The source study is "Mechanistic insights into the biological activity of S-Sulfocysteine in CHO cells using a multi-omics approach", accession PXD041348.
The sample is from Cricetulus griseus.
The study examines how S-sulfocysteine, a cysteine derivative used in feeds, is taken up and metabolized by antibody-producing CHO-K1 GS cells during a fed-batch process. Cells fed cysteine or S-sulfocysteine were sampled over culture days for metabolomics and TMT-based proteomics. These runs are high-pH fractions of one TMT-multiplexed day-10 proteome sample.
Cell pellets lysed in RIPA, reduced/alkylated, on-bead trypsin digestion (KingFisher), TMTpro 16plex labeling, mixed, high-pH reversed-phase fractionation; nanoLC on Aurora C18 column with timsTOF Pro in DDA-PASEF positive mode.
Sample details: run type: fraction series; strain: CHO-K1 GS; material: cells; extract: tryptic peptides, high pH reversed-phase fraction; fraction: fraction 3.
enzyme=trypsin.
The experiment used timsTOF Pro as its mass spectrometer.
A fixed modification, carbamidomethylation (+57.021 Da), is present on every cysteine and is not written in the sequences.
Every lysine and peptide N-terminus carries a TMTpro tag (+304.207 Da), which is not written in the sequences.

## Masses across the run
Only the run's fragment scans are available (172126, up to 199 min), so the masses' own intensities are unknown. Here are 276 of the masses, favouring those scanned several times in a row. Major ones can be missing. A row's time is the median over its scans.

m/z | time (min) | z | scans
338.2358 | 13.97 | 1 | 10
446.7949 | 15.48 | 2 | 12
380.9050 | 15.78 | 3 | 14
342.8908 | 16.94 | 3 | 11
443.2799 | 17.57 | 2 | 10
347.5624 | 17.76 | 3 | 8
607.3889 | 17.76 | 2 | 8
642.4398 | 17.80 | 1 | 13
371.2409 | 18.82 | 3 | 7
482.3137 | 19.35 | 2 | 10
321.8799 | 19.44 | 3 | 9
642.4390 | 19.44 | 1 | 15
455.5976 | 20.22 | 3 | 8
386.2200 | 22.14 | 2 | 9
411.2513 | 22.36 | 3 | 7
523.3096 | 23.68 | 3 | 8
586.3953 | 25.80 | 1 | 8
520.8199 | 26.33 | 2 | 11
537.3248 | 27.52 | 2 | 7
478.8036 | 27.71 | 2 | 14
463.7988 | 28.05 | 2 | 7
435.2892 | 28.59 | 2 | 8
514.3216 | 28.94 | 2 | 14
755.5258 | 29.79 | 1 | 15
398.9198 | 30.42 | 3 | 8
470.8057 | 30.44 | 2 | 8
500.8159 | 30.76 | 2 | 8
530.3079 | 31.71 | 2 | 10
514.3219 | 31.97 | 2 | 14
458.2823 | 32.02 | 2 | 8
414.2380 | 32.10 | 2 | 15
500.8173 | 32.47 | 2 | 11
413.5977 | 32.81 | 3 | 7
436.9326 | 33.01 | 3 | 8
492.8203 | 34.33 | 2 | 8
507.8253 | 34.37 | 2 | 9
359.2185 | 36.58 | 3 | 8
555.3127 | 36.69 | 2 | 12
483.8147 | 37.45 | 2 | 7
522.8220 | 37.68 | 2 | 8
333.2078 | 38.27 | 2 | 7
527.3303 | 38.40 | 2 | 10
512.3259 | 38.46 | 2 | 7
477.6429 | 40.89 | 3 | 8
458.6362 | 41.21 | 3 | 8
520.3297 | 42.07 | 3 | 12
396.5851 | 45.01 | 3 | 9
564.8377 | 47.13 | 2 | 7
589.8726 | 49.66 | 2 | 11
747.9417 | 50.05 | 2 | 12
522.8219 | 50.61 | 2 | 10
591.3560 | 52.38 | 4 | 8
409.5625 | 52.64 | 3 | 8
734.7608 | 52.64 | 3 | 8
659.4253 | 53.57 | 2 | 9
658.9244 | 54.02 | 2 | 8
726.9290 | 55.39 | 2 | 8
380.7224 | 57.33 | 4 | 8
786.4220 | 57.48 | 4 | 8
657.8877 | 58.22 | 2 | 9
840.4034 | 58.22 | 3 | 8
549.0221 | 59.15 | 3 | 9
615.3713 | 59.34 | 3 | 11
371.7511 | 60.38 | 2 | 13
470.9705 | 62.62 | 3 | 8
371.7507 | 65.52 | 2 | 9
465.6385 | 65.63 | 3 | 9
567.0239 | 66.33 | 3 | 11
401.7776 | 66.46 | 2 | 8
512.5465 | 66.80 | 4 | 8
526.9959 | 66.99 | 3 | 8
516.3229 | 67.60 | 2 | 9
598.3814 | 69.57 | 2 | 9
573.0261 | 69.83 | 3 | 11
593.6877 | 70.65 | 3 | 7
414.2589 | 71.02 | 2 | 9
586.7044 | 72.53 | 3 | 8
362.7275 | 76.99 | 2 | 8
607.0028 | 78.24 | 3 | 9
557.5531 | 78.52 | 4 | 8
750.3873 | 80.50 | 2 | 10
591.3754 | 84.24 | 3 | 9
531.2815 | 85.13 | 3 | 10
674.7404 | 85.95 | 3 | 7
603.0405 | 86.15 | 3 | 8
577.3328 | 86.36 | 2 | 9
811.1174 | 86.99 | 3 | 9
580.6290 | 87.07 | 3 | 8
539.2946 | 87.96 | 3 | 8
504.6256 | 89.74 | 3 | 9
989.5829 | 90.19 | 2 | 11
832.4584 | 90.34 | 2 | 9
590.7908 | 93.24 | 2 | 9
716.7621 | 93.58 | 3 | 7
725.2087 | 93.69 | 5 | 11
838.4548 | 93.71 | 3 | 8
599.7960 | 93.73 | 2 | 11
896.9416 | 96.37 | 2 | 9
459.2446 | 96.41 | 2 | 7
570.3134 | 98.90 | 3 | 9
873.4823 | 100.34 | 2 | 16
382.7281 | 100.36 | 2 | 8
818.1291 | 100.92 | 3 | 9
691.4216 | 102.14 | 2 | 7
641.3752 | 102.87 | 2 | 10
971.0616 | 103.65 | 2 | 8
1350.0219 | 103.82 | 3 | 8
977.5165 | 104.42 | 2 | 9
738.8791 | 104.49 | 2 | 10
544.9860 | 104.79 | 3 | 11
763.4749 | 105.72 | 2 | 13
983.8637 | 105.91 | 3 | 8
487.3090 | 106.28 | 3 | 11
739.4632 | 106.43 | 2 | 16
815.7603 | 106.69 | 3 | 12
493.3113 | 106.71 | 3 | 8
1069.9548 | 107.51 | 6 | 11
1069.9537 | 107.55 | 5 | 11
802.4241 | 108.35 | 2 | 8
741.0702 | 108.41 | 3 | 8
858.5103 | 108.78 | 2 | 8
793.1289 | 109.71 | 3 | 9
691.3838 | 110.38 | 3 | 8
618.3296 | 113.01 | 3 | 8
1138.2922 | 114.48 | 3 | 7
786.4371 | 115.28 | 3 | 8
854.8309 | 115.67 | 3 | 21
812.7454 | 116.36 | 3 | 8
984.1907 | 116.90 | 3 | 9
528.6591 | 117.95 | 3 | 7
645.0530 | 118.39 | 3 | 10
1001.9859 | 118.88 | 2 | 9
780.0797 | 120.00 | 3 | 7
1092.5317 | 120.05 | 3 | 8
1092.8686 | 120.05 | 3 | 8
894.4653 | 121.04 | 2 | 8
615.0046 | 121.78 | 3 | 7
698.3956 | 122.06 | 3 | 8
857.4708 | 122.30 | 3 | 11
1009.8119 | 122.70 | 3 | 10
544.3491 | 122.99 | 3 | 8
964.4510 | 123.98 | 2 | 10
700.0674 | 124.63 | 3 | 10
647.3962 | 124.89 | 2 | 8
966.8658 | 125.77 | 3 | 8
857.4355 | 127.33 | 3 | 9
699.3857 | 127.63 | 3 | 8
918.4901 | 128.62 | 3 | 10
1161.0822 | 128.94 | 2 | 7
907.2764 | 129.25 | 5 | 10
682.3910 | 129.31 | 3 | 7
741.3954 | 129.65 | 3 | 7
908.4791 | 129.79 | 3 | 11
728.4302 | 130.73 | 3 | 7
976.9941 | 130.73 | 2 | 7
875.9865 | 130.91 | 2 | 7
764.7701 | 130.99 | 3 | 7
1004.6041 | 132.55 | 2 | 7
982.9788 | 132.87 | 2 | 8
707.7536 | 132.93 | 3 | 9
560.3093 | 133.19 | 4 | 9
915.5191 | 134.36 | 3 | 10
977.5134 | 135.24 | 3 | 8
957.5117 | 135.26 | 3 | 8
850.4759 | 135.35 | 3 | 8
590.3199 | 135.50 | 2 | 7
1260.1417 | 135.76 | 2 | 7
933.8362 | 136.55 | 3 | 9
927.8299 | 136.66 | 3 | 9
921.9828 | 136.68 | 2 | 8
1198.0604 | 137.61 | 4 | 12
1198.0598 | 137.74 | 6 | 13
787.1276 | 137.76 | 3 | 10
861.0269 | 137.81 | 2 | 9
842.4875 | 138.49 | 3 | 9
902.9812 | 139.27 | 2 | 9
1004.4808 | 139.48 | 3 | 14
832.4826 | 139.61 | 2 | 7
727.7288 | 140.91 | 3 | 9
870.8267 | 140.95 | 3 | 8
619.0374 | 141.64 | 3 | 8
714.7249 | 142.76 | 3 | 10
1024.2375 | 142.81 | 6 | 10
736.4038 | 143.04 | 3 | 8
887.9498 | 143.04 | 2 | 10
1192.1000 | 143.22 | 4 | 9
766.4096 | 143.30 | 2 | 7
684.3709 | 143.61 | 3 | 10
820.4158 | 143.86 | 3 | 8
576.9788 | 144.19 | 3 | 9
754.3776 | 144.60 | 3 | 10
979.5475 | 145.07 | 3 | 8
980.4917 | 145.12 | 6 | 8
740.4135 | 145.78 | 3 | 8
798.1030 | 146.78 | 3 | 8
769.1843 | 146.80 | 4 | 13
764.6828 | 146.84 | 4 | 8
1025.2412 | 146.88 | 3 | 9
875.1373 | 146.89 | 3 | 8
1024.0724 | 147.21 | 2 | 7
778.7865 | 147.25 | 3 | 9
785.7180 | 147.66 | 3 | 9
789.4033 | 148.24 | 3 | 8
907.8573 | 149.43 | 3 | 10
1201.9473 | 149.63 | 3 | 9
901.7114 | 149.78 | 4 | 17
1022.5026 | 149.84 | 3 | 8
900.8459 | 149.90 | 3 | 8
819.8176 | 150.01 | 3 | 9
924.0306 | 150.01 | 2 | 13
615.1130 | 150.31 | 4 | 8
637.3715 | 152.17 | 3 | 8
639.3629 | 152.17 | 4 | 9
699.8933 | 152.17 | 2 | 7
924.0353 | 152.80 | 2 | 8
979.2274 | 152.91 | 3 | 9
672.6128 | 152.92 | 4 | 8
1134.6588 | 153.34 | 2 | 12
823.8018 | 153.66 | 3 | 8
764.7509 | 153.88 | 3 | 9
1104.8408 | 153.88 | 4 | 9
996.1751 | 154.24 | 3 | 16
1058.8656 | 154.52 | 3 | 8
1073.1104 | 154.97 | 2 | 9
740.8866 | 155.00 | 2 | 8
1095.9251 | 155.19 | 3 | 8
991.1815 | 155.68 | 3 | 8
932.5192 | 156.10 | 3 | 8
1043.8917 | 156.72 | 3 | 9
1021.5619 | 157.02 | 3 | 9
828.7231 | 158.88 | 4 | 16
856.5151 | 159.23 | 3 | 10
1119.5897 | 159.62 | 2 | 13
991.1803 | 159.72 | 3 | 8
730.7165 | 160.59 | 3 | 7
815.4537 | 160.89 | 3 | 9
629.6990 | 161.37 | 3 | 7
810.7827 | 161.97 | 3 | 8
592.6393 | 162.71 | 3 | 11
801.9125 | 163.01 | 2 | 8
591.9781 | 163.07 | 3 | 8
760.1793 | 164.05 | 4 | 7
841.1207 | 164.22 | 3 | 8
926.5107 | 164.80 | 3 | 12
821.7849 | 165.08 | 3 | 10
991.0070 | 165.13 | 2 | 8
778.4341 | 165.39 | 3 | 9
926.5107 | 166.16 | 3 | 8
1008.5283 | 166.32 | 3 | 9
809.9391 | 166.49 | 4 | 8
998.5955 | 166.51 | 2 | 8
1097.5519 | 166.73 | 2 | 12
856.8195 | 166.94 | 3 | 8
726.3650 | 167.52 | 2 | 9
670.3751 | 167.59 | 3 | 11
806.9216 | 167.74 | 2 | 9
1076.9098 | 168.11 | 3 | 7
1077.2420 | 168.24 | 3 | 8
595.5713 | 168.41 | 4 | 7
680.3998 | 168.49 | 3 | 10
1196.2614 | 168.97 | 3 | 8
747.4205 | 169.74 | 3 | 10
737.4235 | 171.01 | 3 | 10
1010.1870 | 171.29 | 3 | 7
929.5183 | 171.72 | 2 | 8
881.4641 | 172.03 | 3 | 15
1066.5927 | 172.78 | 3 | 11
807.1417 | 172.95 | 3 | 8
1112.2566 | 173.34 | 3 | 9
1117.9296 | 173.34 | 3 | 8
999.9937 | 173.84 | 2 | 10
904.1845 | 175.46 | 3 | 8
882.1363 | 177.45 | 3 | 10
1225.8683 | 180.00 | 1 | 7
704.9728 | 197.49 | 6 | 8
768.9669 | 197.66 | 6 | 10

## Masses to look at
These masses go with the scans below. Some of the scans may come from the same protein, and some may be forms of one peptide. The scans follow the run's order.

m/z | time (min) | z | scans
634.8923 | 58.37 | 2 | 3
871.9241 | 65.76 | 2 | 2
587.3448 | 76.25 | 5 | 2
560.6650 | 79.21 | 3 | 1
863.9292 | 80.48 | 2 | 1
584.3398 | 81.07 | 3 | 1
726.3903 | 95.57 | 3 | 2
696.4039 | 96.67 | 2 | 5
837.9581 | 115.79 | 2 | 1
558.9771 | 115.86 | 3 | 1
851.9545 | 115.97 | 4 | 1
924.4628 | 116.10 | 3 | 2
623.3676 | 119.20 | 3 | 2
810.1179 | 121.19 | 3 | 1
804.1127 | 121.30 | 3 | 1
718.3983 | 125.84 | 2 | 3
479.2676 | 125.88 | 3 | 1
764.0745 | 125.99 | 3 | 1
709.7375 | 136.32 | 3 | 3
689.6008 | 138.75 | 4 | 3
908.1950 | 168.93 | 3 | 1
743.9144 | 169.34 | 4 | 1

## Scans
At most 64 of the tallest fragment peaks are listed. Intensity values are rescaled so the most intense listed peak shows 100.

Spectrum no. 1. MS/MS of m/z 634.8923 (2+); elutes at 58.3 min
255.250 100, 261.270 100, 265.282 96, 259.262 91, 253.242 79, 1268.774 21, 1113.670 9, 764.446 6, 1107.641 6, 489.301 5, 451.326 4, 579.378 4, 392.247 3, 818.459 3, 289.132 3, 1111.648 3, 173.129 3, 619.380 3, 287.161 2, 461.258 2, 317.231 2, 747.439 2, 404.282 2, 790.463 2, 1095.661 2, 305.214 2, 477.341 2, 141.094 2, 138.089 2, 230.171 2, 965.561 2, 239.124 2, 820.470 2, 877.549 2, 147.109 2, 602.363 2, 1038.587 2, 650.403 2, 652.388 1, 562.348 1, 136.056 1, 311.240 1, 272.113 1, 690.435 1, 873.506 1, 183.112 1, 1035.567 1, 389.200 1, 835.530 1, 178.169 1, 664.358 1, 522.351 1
Putative IDs:
1. SINAGAK | 90%
From: ATPase family gene 2 protein homolog A (Spata5, G3HTL1)
Ion assignments: 305.214 whole tag | 392.247 b1 | 451.326 y1 | 477.341 a2 | 522.351 y2 | 562.348 y3-NH3 | 579.378 y3 | 619.380 b3 | 650.403 y4 | 747.439 b5 | 764.446 y5 | 818.459 b6 | 877.549 y6 | 1268.774 precursor

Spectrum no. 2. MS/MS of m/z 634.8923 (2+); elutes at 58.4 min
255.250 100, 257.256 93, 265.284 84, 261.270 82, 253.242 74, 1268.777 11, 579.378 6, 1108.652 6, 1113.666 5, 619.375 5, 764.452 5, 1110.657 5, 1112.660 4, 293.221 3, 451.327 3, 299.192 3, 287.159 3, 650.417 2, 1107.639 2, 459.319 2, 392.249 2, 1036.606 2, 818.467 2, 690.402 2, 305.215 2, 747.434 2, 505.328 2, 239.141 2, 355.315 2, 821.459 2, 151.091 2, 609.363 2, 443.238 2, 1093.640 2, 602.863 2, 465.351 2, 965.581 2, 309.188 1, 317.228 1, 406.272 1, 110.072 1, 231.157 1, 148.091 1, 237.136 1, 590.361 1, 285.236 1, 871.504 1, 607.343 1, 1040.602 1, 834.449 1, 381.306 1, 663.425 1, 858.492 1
The same precursor as scan 1 and at about the same time. Shared peaks include that scan's b1, b3, b5, b6, y1, y3, y4 and y5.
Putative IDs:
1. SINAGAK | 90%
From: ATPase family gene 2 protein homolog A (Spata5, G3HTL1)
Ion assignments: 305.215 whole tag | 392.249 b1 | 451.327 y1 | 505.328 b2 | 579.378 y3 | 619.375 b3 | 650.417 y4 | 690.402 b4 | 747.434 b5 | 764.452 y5 | 818.467 b6 | 1268.777 precursor

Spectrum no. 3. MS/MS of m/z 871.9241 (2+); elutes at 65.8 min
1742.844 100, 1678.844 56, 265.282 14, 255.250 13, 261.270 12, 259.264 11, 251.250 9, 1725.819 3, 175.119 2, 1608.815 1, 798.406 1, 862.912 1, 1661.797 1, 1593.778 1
Putative IDs:
1. LCGDTTLNNM[+15.9949]QR | 60%
2. other | 40%
From: Importin-5 (Ipo5, A0A9J7F3T2), if the peptide is right
Ion assignments: 175.119 y1 | 862.912 precursor-H2O²⁺ | 1742.844 precursor

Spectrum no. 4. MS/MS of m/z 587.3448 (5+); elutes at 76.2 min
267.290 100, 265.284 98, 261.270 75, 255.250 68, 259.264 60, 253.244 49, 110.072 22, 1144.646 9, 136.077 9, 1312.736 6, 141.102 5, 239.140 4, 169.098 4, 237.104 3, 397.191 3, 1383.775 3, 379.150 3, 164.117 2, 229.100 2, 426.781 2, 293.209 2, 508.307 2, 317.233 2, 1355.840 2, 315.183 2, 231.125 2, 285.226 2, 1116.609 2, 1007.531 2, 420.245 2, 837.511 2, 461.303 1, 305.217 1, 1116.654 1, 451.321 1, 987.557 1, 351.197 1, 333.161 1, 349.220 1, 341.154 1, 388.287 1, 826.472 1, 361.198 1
Putative IDs:
1. DKYEPAAVSEHVDKK | 90%
From: Sodium/potassium-transporting ATPase subunit alpha (H671_1g1941, A0A061IKK9)
Ion assignments: 110.072 imm H | 136.077 imm Y | 305.217 whole tag | 420.245 b1 | 426.781 b2²⁺ | 451.321 y1 | 508.307 b3²⁺ | 1116.654 a4 | 1144.646 b4 | 1312.736 b6 | 1383.775 b7

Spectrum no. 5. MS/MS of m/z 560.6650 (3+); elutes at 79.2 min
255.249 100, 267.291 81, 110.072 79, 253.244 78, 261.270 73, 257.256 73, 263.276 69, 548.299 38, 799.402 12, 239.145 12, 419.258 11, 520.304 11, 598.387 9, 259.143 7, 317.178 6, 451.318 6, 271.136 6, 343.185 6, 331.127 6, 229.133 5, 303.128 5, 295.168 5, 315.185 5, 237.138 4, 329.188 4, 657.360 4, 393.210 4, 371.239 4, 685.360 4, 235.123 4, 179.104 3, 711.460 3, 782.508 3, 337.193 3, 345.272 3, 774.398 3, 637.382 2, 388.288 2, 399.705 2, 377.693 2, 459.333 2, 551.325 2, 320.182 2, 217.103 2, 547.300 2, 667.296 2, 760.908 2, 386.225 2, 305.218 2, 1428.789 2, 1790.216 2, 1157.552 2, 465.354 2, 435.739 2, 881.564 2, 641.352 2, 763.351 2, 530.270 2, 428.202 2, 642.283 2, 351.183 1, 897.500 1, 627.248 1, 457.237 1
Putative IDs:
1. NEHNVALFK | 90%
From: Importin-5 (Ipo5, A0A9J7F3T2)
Ion assignments: 110.072 imm H | 343.185 b3²⁺ | 419.258 b1 | 451.318 y1 | 520.304 a2 | 548.299 b2 | 598.387 y2 | 657.360 a3 | 685.360 b3 | 711.460 y3 | 782.508 y4 | 799.402 b4 | 881.564 y5

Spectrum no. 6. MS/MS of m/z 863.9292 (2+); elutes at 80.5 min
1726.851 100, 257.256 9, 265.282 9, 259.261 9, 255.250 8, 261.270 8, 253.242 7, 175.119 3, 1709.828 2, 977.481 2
Putative IDs:
1. LCGDTTLNNMQR | 60%
2. other | 40%
From: Importin-5 (Ipo5, A0A9J7F3T2), if the peptide is right
Ion assignments: 175.119 y1 | 977.481 y8 | 1726.851 precursor

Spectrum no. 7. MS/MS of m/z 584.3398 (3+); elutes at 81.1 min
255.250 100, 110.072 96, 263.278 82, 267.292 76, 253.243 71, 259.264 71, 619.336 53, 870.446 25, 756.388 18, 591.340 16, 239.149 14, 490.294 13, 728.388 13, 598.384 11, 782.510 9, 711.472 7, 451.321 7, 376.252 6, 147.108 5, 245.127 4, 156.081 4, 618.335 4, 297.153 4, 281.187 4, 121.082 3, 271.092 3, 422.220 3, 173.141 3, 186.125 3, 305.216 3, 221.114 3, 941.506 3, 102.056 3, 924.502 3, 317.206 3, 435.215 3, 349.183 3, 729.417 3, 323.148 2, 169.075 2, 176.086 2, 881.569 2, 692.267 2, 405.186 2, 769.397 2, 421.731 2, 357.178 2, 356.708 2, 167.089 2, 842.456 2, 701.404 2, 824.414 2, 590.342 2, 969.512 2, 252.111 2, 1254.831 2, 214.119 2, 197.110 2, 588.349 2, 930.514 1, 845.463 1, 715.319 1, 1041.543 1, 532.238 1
Compared with scan 5, the neutral mass is about 71.02 Da heavier. Recurring here: that scan's y1, y2, y3, y4 and y5. Shifted by that mass: that scan's b1 to 490.294 (b2 here), b2 to 619.336 (b3 here), b3 to 756.388 (b4 here), b4 to 870.446 (b5 here).
Putative IDs:
1. ANEHNVALFK | 99%
From: Importin-5 (Ipo5, A0A9J7F3T2)
Ion assignments: 102.056 imm E | 110.072 imm H | 305.216 whole tag | 376.252 b1 | 451.321 y1 | 490.294 b2 | 591.340 a3 | 598.384 y2 | 619.336 b3 | 711.472 y3 | 756.388 b4 | 782.510 y4 | 870.446 b5 | 881.569 y5 | 941.506 a6 | 969.512 b6

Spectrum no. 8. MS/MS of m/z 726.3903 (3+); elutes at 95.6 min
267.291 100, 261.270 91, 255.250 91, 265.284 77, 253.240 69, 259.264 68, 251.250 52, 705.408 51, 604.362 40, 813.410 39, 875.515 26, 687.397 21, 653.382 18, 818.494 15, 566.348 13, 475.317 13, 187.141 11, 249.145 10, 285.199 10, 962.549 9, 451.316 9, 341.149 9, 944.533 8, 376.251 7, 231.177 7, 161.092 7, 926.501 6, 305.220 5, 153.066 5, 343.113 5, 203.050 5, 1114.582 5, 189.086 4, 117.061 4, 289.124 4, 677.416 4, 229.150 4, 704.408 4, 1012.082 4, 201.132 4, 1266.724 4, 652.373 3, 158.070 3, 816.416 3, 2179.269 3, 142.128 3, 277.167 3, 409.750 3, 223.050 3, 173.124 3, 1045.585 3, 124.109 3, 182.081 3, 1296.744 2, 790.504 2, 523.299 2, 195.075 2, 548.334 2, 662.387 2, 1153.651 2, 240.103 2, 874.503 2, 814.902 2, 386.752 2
Putative IDs:
1. AVETLGSTSTICSDK | 99%
From: Sodium/potassium-transporting ATPase subunit alpha (H671_1g1941, A0A061IKK9)
Ion assignments: 376.251 b1 | 451.316 y1 | 475.317 b2 | 548.334 y2-H2O | 566.348 y2 | 604.362 b3 | 653.382 y3 | 677.416 a4 | 687.397 b4-H2O | 705.408 b4 | 790.504 a5 | 813.410 y4 | 818.494 b5 | 875.515 b6 | 926.501 y5 | 944.533 b7-H2O | 962.549 b7 | 1045.585 b8-H2O | 1114.582 y7

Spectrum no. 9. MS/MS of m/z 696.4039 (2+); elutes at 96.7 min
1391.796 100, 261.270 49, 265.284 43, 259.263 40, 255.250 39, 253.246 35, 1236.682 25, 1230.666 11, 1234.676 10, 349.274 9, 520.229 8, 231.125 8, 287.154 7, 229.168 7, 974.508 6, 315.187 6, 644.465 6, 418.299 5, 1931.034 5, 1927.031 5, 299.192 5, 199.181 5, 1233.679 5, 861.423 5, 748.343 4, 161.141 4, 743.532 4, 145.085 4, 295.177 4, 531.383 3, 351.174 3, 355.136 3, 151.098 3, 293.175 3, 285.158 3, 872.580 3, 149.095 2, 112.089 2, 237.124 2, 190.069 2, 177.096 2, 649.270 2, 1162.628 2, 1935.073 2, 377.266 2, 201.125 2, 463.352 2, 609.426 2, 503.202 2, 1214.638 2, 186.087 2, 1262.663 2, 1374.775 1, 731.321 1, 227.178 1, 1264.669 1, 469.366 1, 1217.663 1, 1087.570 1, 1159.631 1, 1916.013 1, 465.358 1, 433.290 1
Putative IDs:
1. LIIVEGCQR | 90%
From: Sodium/potassium-transporting ATPase subunit alpha (H671_1g1941, A0A061IKK9)
Ion assignments: 418.299 b1 | 503.202 y4-NH3 | 520.229 y4 | 531.383 b2 | 644.465 b3 | 649.270 y5 | 731.321 y6-NH3 | 743.532 b4 | 748.343 y6 | 861.423 y7 | 872.580 b5 | 974.508 y8 | 1391.796 precursor

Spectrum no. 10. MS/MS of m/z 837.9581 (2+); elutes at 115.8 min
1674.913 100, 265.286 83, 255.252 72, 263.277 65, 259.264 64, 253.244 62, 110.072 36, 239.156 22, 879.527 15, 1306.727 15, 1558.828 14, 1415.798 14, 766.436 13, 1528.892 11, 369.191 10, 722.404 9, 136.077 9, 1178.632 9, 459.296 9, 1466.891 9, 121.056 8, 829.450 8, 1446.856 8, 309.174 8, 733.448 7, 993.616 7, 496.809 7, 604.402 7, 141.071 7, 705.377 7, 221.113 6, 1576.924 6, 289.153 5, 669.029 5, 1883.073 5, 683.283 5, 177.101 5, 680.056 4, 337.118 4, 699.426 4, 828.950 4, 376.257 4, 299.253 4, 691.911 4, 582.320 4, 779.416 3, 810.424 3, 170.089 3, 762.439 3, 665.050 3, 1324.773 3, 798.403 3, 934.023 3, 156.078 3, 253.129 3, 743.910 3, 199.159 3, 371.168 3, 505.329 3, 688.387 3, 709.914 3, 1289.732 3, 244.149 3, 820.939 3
Putative IDs:
1. ATAAFILANEHNV | 45%
2. other | 55%
From: Importin-5 (Ipo5, A0A9J7F3T2), if the peptide is right
Ion assignments: 110.072 imm H | 369.191 y3 | 376.257 b1 | 459.296 b2-H2O | 722.404 b11²⁺ | 766.436 b5 | 779.416 b12²⁺ | 828.950 precursor-H2O²⁺ | 829.450 precursor-NH3²⁺ | 879.527 b6 | 1306.727 b10 | 1674.913 precursor

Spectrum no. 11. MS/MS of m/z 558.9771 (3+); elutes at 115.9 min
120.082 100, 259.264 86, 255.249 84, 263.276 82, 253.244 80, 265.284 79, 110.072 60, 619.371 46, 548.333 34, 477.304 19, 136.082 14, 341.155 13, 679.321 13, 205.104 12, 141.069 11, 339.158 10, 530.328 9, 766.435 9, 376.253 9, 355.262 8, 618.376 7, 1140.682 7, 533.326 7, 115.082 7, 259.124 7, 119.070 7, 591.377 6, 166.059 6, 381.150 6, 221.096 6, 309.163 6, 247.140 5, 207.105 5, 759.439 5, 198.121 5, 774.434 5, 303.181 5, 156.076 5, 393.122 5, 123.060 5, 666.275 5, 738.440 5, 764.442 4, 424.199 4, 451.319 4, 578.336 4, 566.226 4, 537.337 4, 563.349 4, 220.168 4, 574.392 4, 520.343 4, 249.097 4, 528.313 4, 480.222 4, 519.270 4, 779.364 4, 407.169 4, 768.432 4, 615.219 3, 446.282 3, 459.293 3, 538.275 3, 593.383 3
Putative IDs: not identified

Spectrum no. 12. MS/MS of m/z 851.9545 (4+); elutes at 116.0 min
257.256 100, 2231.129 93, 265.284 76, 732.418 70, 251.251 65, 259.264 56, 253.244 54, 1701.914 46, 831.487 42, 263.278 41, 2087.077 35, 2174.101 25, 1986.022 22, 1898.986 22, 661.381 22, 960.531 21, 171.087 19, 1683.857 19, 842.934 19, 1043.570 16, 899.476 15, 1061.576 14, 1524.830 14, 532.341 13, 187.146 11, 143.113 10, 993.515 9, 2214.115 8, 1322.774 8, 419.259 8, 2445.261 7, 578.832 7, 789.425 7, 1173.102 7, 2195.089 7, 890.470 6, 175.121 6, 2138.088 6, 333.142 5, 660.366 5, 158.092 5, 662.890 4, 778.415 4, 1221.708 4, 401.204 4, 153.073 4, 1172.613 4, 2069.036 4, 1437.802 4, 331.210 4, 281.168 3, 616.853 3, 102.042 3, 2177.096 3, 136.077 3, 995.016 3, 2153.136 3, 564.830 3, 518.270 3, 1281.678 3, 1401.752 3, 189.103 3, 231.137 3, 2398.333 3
Putative IDs:
1. NLEAVETLGSTSTICSDKTGTLTQNR | 99%
From: Sodium/potassium-transporting ATPase subunit alpha (H671_1g1941, A0A061IKK9)
Ion assignments: 158.092 y1-NH3 | 175.121 y1 | 333.142 internal GSTS | 401.204 internal AVET | 419.259 b1 | 518.270 y4 | 532.341 b2 | 661.381 b3 | 732.418 b4 | 789.425 y7 | 831.487 b5 | 842.934 y12²⁺ | 890.470 y8 | 899.476 y13²⁺ | 960.531 b6 | 993.515 y15²⁺ | 1043.570 b7-H2O | 1061.576 b7 | 1172.613 y19²⁺ | 1322.774 y9 | 1401.752 b11-H2O | 1437.802 y10 | 1524.830 y11 | 1898.986 y14 | 1986.022 y15 | 2069.036 y16-H2O | 2087.077 y16 | 2174.101 y17 | 2214.115 y18-NH3 | 2231.129 y18 | 2445.261 y20

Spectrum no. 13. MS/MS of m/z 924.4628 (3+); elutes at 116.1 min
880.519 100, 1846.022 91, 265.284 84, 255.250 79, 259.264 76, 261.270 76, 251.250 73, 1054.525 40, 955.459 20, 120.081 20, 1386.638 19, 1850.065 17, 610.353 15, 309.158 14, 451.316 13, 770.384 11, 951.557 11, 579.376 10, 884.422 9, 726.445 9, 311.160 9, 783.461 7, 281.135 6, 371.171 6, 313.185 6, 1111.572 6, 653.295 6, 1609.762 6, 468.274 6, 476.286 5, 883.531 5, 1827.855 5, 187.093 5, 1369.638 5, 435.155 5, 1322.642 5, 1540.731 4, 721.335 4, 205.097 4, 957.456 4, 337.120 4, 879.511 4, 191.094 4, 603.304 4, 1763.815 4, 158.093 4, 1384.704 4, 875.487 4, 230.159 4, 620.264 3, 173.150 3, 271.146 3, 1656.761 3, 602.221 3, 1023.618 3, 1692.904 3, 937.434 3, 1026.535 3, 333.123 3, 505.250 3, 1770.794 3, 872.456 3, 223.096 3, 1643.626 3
Putative IDs:
1. YAACNAVGQM[+15.9949]ATDFAPGFQK | 99%
From: Importin-5 (Ipo5, A0A9J7F3T2)
Ion assignments: 120.081 imm F | 333.123 internal GQM[+15.9949] | 435.155 internal M[+15.9949]ATD | 451.316 y1 | 468.274 b1 | 476.286 y6²⁺ | 579.376 y2 | 610.353 b3 | 726.445 y3 | 770.384 b4 | 783.461 y4 | 880.519 y5 | 884.422 b5 | 937.434 b6-H2O | 951.557 y6 | 955.459 b6 | 1026.535 a7 | 1054.525 b7 | 1322.642 b10-CH4SO | 1386.638 b10 | 1540.731 b12-H2O | 1609.762 b13-CH4SO | 1827.855 b15-CH4SO

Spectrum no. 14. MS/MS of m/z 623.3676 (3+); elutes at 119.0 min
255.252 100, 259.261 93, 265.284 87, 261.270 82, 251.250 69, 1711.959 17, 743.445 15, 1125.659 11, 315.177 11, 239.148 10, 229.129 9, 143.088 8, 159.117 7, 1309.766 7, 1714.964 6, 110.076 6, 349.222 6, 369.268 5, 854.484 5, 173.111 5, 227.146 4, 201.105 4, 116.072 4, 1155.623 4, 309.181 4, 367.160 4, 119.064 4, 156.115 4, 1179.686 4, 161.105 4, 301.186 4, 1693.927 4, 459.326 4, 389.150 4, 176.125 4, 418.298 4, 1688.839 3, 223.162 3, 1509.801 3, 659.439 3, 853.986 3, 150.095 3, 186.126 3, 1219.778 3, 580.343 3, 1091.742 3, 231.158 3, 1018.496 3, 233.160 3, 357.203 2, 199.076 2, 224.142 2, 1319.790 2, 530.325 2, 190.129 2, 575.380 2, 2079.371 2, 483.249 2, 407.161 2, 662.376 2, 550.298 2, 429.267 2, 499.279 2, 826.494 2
Putative IDs:
1. KICDIAAELAR | 90%
From: Importin-5 (Ipo5, A0A9J7F3T2)
Ion assignments: 229.129 y2-NH3 | 369.268 b1²⁺ | 743.445 y7 | 1018.496 y9 | 1125.659 b4 | 1309.766 b6

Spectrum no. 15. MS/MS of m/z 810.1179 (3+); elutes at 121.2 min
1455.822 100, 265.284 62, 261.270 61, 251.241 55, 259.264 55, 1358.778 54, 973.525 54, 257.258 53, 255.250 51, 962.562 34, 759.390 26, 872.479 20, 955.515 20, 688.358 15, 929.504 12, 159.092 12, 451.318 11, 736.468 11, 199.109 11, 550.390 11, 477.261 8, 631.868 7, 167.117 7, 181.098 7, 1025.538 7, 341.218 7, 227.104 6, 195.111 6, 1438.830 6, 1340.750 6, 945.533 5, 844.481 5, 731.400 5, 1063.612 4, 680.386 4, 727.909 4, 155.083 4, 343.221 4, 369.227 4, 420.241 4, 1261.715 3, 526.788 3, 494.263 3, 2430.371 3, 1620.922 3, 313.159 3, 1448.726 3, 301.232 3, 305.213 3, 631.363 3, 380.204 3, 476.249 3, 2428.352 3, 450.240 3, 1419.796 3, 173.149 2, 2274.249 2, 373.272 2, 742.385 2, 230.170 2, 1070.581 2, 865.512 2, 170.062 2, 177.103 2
Putative IDs:
1. DGPNALTPPPTTPEWVK | 99%
From: Sodium/potassium-transporting ATPase subunit alpha (H671_1g1941, A0A061IKK9)
Ion assignments: 155.083 internal GP | 159.092 imm W | 167.117 internal PP-CO | 181.098 internal TP-H2O | 195.111 internal PP | 199.109 internal TP | 227.104 internal PE | 305.213 whole tag | 420.241 b1 | 451.318 y1 | 477.261 b2 | 494.263 internal PPPTT | 550.390 y2 | 631.363 y8²⁺ | 688.358 b4 | 731.400 a5 | 736.468 y3 | 759.390 b5 | 844.481 a6 | 865.512 y4 | 872.479 b6 | 945.533 y5-NH3 | 955.515 b7-H2O | 962.562 y5 | 973.525 b7 | 1063.612 y6 | 1070.581 b8 | 1261.715 y8 | 1340.750 y9-H2O | 1358.778 y9 | 1455.822 y10 | 2428.352 precursor

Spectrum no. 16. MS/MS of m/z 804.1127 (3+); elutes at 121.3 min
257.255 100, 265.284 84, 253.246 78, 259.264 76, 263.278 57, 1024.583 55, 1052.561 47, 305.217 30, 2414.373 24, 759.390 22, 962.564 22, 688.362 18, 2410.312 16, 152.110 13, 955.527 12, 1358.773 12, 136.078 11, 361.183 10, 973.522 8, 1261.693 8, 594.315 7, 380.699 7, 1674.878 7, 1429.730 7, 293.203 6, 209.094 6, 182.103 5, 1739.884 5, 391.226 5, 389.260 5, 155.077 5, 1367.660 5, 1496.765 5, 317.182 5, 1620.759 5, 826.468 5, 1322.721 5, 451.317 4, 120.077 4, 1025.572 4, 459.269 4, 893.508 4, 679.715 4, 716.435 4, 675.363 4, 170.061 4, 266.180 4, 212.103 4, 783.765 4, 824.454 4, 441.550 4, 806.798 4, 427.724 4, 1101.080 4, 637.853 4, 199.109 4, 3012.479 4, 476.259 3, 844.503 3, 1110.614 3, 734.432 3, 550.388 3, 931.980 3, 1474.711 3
Putative IDs:
1. DGPNALT[-18.0106]PPPTTPEWVK | 35%
2. DGPNALTPPPT[-18.0106]TPEWVK | 15%
3. DGPNALTPPPTT[-18.0106]PEWVK | 15%
4. other | 35%
Positional isomers that this scan does not fully resolve.
From: Sodium/potassium-transporting ATPase subunit alpha (H671_1g1941, A0A061IKK9), if the peptide is right
Ion assignments (first sequence): 305.217 whole tag | 451.317 y1 | 550.388 y2 | 688.362 b4 | 759.390 b5 | 826.468 y12²⁺ | 955.527 b7 | 962.564 y5 | 1052.561 b8 | 1261.693 y8 | 1358.773 y9 | 1674.878 b14 | 2410.312 precursor

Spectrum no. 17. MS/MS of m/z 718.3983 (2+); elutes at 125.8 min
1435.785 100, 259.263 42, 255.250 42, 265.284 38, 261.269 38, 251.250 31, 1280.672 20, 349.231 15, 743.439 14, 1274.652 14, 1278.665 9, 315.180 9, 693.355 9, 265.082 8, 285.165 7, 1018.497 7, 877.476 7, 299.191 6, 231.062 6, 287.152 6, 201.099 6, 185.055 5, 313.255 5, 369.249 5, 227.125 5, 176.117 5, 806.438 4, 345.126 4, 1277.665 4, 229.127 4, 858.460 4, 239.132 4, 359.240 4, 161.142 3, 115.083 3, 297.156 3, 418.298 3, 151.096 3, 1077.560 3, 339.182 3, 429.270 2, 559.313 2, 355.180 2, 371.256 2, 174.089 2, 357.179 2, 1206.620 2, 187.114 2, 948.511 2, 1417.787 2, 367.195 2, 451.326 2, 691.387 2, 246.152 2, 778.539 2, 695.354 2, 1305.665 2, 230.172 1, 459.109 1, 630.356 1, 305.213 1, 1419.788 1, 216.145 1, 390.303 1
Relative to scan 14, the neutral mass is about 432.30 Da lighter. Recurring here: that scan's y7 and y9. Shifted by that mass: that scan's b4 to 693.355 (b3 here), b6 to 877.476 (b5 here).
Putative IDs:
1. ICDIAAELAR | 90%
From: Importin-5 (Ipo5, A0A9J7F3T2)
Ion assignments: 229.127 y2-NH3 | 305.213 whole tag | 359.240 y3 | 390.303 a1 | 418.298 b1 | 559.313 y5 | 630.356 y6 | 693.355 b3 | 743.439 y7 | 806.438 b4 | 858.460 y8 | 877.476 b5 | 948.511 b6 | 1018.497 y9 | 1077.560 b7 | 1435.785 precursor

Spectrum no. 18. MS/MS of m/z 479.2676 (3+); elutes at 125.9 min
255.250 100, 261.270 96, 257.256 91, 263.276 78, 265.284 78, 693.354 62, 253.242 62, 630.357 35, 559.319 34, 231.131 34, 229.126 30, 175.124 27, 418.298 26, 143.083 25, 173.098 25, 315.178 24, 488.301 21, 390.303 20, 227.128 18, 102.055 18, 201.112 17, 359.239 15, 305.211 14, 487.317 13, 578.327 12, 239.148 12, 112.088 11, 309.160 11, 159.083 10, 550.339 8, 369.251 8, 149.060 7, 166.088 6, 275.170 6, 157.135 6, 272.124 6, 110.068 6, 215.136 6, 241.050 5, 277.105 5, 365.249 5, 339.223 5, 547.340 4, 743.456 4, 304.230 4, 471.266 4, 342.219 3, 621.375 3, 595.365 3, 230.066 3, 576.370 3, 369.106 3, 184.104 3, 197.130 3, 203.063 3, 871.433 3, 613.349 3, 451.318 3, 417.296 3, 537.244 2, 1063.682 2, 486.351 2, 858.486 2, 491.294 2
Same neutral mass as scan 17, in a different charge state and at about the same time. The peaks in common include that scan's b1, b3, y3, y5 and y6.
Putative IDs:
1. ICDIAAELAR | 99%
From: Importin-5 (Ipo5, A0A9J7F3T2)
Ion assignments: 102.055 imm E | 112.088 imm R-NH3 | 229.126 y2-NH3 | 272.124 internal AAE | 305.211 whole tag | 359.239 y3 | 390.303 a1 | 418.298 b1 | 559.319 y5 | 578.327 b2 | 630.357 y6 | 693.354 b3

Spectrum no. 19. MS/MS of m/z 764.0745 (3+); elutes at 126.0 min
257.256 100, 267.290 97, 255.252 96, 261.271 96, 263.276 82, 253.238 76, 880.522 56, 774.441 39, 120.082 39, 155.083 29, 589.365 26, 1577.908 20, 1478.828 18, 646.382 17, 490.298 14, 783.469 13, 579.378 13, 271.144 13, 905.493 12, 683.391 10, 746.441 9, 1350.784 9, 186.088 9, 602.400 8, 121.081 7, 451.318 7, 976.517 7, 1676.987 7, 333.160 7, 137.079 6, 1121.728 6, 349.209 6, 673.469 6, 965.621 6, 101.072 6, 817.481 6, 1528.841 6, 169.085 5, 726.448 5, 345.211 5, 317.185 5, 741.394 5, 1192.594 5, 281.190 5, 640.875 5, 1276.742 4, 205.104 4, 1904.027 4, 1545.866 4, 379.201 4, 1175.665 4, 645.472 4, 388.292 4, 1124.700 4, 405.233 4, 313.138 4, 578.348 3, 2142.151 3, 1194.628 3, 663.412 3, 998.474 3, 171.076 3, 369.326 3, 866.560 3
Compared with scan 13, this peptide measures about 481.16 Da lighter. The peaks in common include that scan's y1, y2, y3, y4 and y5. Shifted by that mass: that scan's b10 to 905.493 (b6 here).
Putative IDs:
1. NAVGQMATDFAPGFQK | 99%
From: Importin-5 (Ipo5, A0A9J7F3T2)
Ion assignments: 101.072 imm Q | 120.082 imm F | 451.318 y1 | 490.298 b2 | 579.378 y2 | 589.365 b3 | 646.382 b4 | 726.448 y3 | 774.441 b5 | 783.469 y4 | 880.522 y5 | 905.493 b6 | 976.517 b7 | 1192.594 b9

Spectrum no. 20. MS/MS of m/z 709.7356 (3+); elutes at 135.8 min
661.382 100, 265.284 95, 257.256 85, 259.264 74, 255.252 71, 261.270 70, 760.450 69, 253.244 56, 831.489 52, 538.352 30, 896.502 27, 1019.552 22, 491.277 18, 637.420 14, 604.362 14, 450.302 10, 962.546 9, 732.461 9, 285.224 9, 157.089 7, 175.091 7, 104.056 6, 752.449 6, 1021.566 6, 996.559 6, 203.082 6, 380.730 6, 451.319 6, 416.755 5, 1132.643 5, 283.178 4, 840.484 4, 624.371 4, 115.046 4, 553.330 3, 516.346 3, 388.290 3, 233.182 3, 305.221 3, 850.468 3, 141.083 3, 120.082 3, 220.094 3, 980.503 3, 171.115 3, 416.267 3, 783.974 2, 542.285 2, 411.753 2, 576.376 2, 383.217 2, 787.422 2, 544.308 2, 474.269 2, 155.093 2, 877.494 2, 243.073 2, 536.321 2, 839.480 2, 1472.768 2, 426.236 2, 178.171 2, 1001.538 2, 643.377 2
Putative IDs:
1. ADIGVAMGIVGSDVSK | 99%
From: Sodium/potassium-transporting ATPase subunit alpha (H671_1g1941, A0A061IKK9)
Ion assignments: 451.319 y1 | 491.277 b2 | 538.352 y2 | 604.362 b3 | 637.420 y3 | 643.377 b4-H2O | 661.382 b4 | 732.461 a5 | 752.449 y4 | 760.450 b5 | 831.489 b6 | 839.480 y5 | 896.502 y6 | 1001.538 b8-H2O | 1019.552 b8 | 1132.643 b9 | 1472.768 b13-H2O

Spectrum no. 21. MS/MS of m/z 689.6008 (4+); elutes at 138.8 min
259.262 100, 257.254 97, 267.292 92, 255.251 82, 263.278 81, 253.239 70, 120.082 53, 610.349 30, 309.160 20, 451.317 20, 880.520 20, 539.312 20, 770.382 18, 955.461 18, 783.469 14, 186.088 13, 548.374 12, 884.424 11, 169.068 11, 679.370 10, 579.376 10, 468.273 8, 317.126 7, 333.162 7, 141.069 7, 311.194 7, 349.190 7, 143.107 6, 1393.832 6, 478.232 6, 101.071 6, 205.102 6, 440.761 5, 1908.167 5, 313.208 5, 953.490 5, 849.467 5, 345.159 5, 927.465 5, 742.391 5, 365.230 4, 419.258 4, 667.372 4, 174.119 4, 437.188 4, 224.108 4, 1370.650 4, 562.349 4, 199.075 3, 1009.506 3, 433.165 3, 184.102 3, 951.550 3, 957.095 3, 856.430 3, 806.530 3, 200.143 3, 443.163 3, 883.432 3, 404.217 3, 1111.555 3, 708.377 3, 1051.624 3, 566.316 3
Compared with scan 13, this peptide measures about 15.99 Da lighter. The peaks in common include that scan's b4, b5, b6, y1, y2, y4, y5 and y6. Moved by the same mass: scan 13's b10 to 1370.650.
Putative IDs:
1. YAACNAVGQMATDFAPGFQK | 99%
From: Importin-5 (Ipo5, A0A9J7F3T2)
Ion assignments: 101.071 imm Q | 120.082 imm F | 317.126 internal GQM | 440.761 y5²⁺ | 451.317 y1 | 468.273 b1 | 539.312 b2 | 562.349 y2-NH3 | 579.376 y2 | 610.349 b3 | 770.382 b4 | 783.469 y4 | 856.430 a5 | 880.520 y5 | 884.424 b5 | 927.465 y15-H2O²⁺ | 951.550 y6 | 955.461 b6 | 1111.555 b8 | 1370.650 b10

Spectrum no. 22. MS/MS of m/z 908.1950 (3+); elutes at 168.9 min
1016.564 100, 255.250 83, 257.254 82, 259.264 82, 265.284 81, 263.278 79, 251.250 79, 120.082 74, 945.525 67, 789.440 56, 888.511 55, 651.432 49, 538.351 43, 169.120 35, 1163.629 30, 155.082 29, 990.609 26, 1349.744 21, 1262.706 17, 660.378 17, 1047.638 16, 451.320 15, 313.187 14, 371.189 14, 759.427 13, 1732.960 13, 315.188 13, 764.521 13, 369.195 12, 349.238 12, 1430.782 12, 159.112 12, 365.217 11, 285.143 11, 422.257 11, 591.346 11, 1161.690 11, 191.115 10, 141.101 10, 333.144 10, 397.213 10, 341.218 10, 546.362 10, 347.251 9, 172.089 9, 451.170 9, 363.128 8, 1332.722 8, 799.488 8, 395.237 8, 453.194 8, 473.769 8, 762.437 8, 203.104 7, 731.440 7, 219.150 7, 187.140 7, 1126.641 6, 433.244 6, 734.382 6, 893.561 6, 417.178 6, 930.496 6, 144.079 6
Putative IDs:
1. AVANEVGAFVSVINGPEIISK | 99%
From: ATPase family gene 2 protein homolog A (Spata5, G3HTL1)
Ion assignments: 120.082 imm F | 155.082 internal GP | 433.244 internal FVSV | 451.320 y1 | 538.351 y2 | 546.362 b3 | 651.432 y3 | 764.521 y4 | 789.440 b5 | 888.511 b6 | 893.561 y5 | 945.525 b7 | 990.609 y6 | 1016.564 b8 | 1047.638 y7 | 1161.690 y8 | 1163.629 b9 | 1262.706 b10 | 1332.722 b11-NH3 | 1349.744 b11 | 1430.782 b12-H2O | 1732.960 b15

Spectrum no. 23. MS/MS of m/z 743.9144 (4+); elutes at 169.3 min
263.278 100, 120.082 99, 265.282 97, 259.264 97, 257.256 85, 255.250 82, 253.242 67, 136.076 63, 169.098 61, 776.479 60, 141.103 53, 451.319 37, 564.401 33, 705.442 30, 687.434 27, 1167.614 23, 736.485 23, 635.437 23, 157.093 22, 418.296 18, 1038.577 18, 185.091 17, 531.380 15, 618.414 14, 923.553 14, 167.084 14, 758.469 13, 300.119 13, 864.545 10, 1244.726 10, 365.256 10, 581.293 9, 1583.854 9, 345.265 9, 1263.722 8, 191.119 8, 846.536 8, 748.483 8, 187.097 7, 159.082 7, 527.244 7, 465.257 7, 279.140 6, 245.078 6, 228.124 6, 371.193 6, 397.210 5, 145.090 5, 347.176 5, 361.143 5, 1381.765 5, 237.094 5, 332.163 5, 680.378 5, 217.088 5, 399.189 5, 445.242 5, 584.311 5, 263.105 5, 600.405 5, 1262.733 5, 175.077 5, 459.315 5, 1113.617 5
Putative IDs:
1. LLSSAFDEVYPALPSDVQTAIK | 99%
From: Importin-5 (Ipo5, A0A9J7F3T2)
Ion assignments: 120.082 imm F | 136.076 imm Y | 300.119 internal PSD | 418.296 b1 | 445.242 internal YPAL | 451.319 y1 | 527.244 internal PSDVQ | 531.380 b2 | 564.401 y2 | 581.293 internal PALPSD | 600.405 b3-H2O | 618.414 b3 | 635.437 y3 | 687.434 b4-H2O | 705.442 b4 | 736.485 y4 | 748.483 a5 | 758.469 b5-H2O | 776.479 b5 | 846.536 y5-H2O | 864.545 y5 | 923.553 b6 | 1038.577 b7 | 1167.614 b8 | 1262.733 y9

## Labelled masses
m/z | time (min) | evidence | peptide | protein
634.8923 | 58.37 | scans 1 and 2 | SINAGAK | Spata5
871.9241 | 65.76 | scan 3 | LCGDTTLNNM[+15.9949]QR (uncertain) | Ipo5, if the peptide is right
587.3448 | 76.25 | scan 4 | DKYEPAAVSEHVDKK | Sodium/potassium-transporting ATPase subunit alpha (A0A061IKK9)
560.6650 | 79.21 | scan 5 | NEHNVALFK | Ipo5
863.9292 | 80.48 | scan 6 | LCGDTTLNNMQR (uncertain) | Ipo5, if the peptide is right
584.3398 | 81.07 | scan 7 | ANEHNVALFK | Ipo5
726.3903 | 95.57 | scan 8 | AVETLGSTSTICSDK | Sodium/potassium-transporting ATPase subunit alpha (A0A061IKK9)
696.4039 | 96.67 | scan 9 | LIIVEGCQR | Sodium/potassium-transporting ATPase subunit alpha (A0A061IKK9)
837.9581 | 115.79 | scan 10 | ATAAFILANEHNV (only a guess) | Ipo5, if the peptide is right
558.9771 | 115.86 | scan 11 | unassigned | -
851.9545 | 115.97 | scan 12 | NLEAVETLGSTSTICSDKTGTLTQNR | Sodium/potassium-transporting ATPase subunit alpha (A0A061IKK9)
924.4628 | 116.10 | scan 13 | YAACNAVGQM[+15.9949]ATDFAPGFQK | Ipo5
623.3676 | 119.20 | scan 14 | KICDIAAELAR | Ipo5
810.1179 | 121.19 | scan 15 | DGPNALTPPPTTPEWVK | Sodium/potassium-transporting ATPase subunit alpha (A0A061IKK9)
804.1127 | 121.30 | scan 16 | DGPNALT[-18.0106]PPPTTPEWVK (only a guess) | Sodium/potassium-transporting ATPase subunit alpha (A0A061IKK9), if the peptide is right
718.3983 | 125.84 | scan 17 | ICDIAAELAR | Ipo5
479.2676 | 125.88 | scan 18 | ICDIAAELAR | Ipo5
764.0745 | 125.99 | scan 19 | NAVGQMATDFAPGFQK | Ipo5
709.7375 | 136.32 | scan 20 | ADIGVAMGIVGSDVSK | Sodium/potassium-transporting ATPase subunit alpha (A0A061IKK9)
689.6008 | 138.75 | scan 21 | YAACNAVGQMATDFAPGFQK | Ipo5
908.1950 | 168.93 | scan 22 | AVANEVGAFVSVINGPEIISK | Spata5
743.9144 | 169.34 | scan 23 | LLSSAFDEVYPALPSDVQTAIK | Ipo5

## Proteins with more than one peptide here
- Scans 1, 2 and 22: 2 peptides of ATPase family gene 2 protein homolog A (Spata5, G3HTL1). These scans cover residues 311-317 and 406-426 of its 893 residues.
- Scans 4, 8, 9, 12, 15 and 20: 6 peptides of Sodium/potassium-transporting ATPase subunit alpha (H671_1g1941, A0A061IKK9). These scans cover residues 28-42, 95-111, 380-405, 719-727 and 748-763 of its 1059 residues. Scan 16 may belong here too.
- Scans 5, 7, 13, 14, 17, 18, 19, 21 and 23: 7 peptides of Importin-5 (Ipo5, A0A9J7F3T2). These scans cover residues 41-62, 80-90, 175-184 and 389-408 of its 1069 residues. Scans 3, 6 and 10 may belong here too.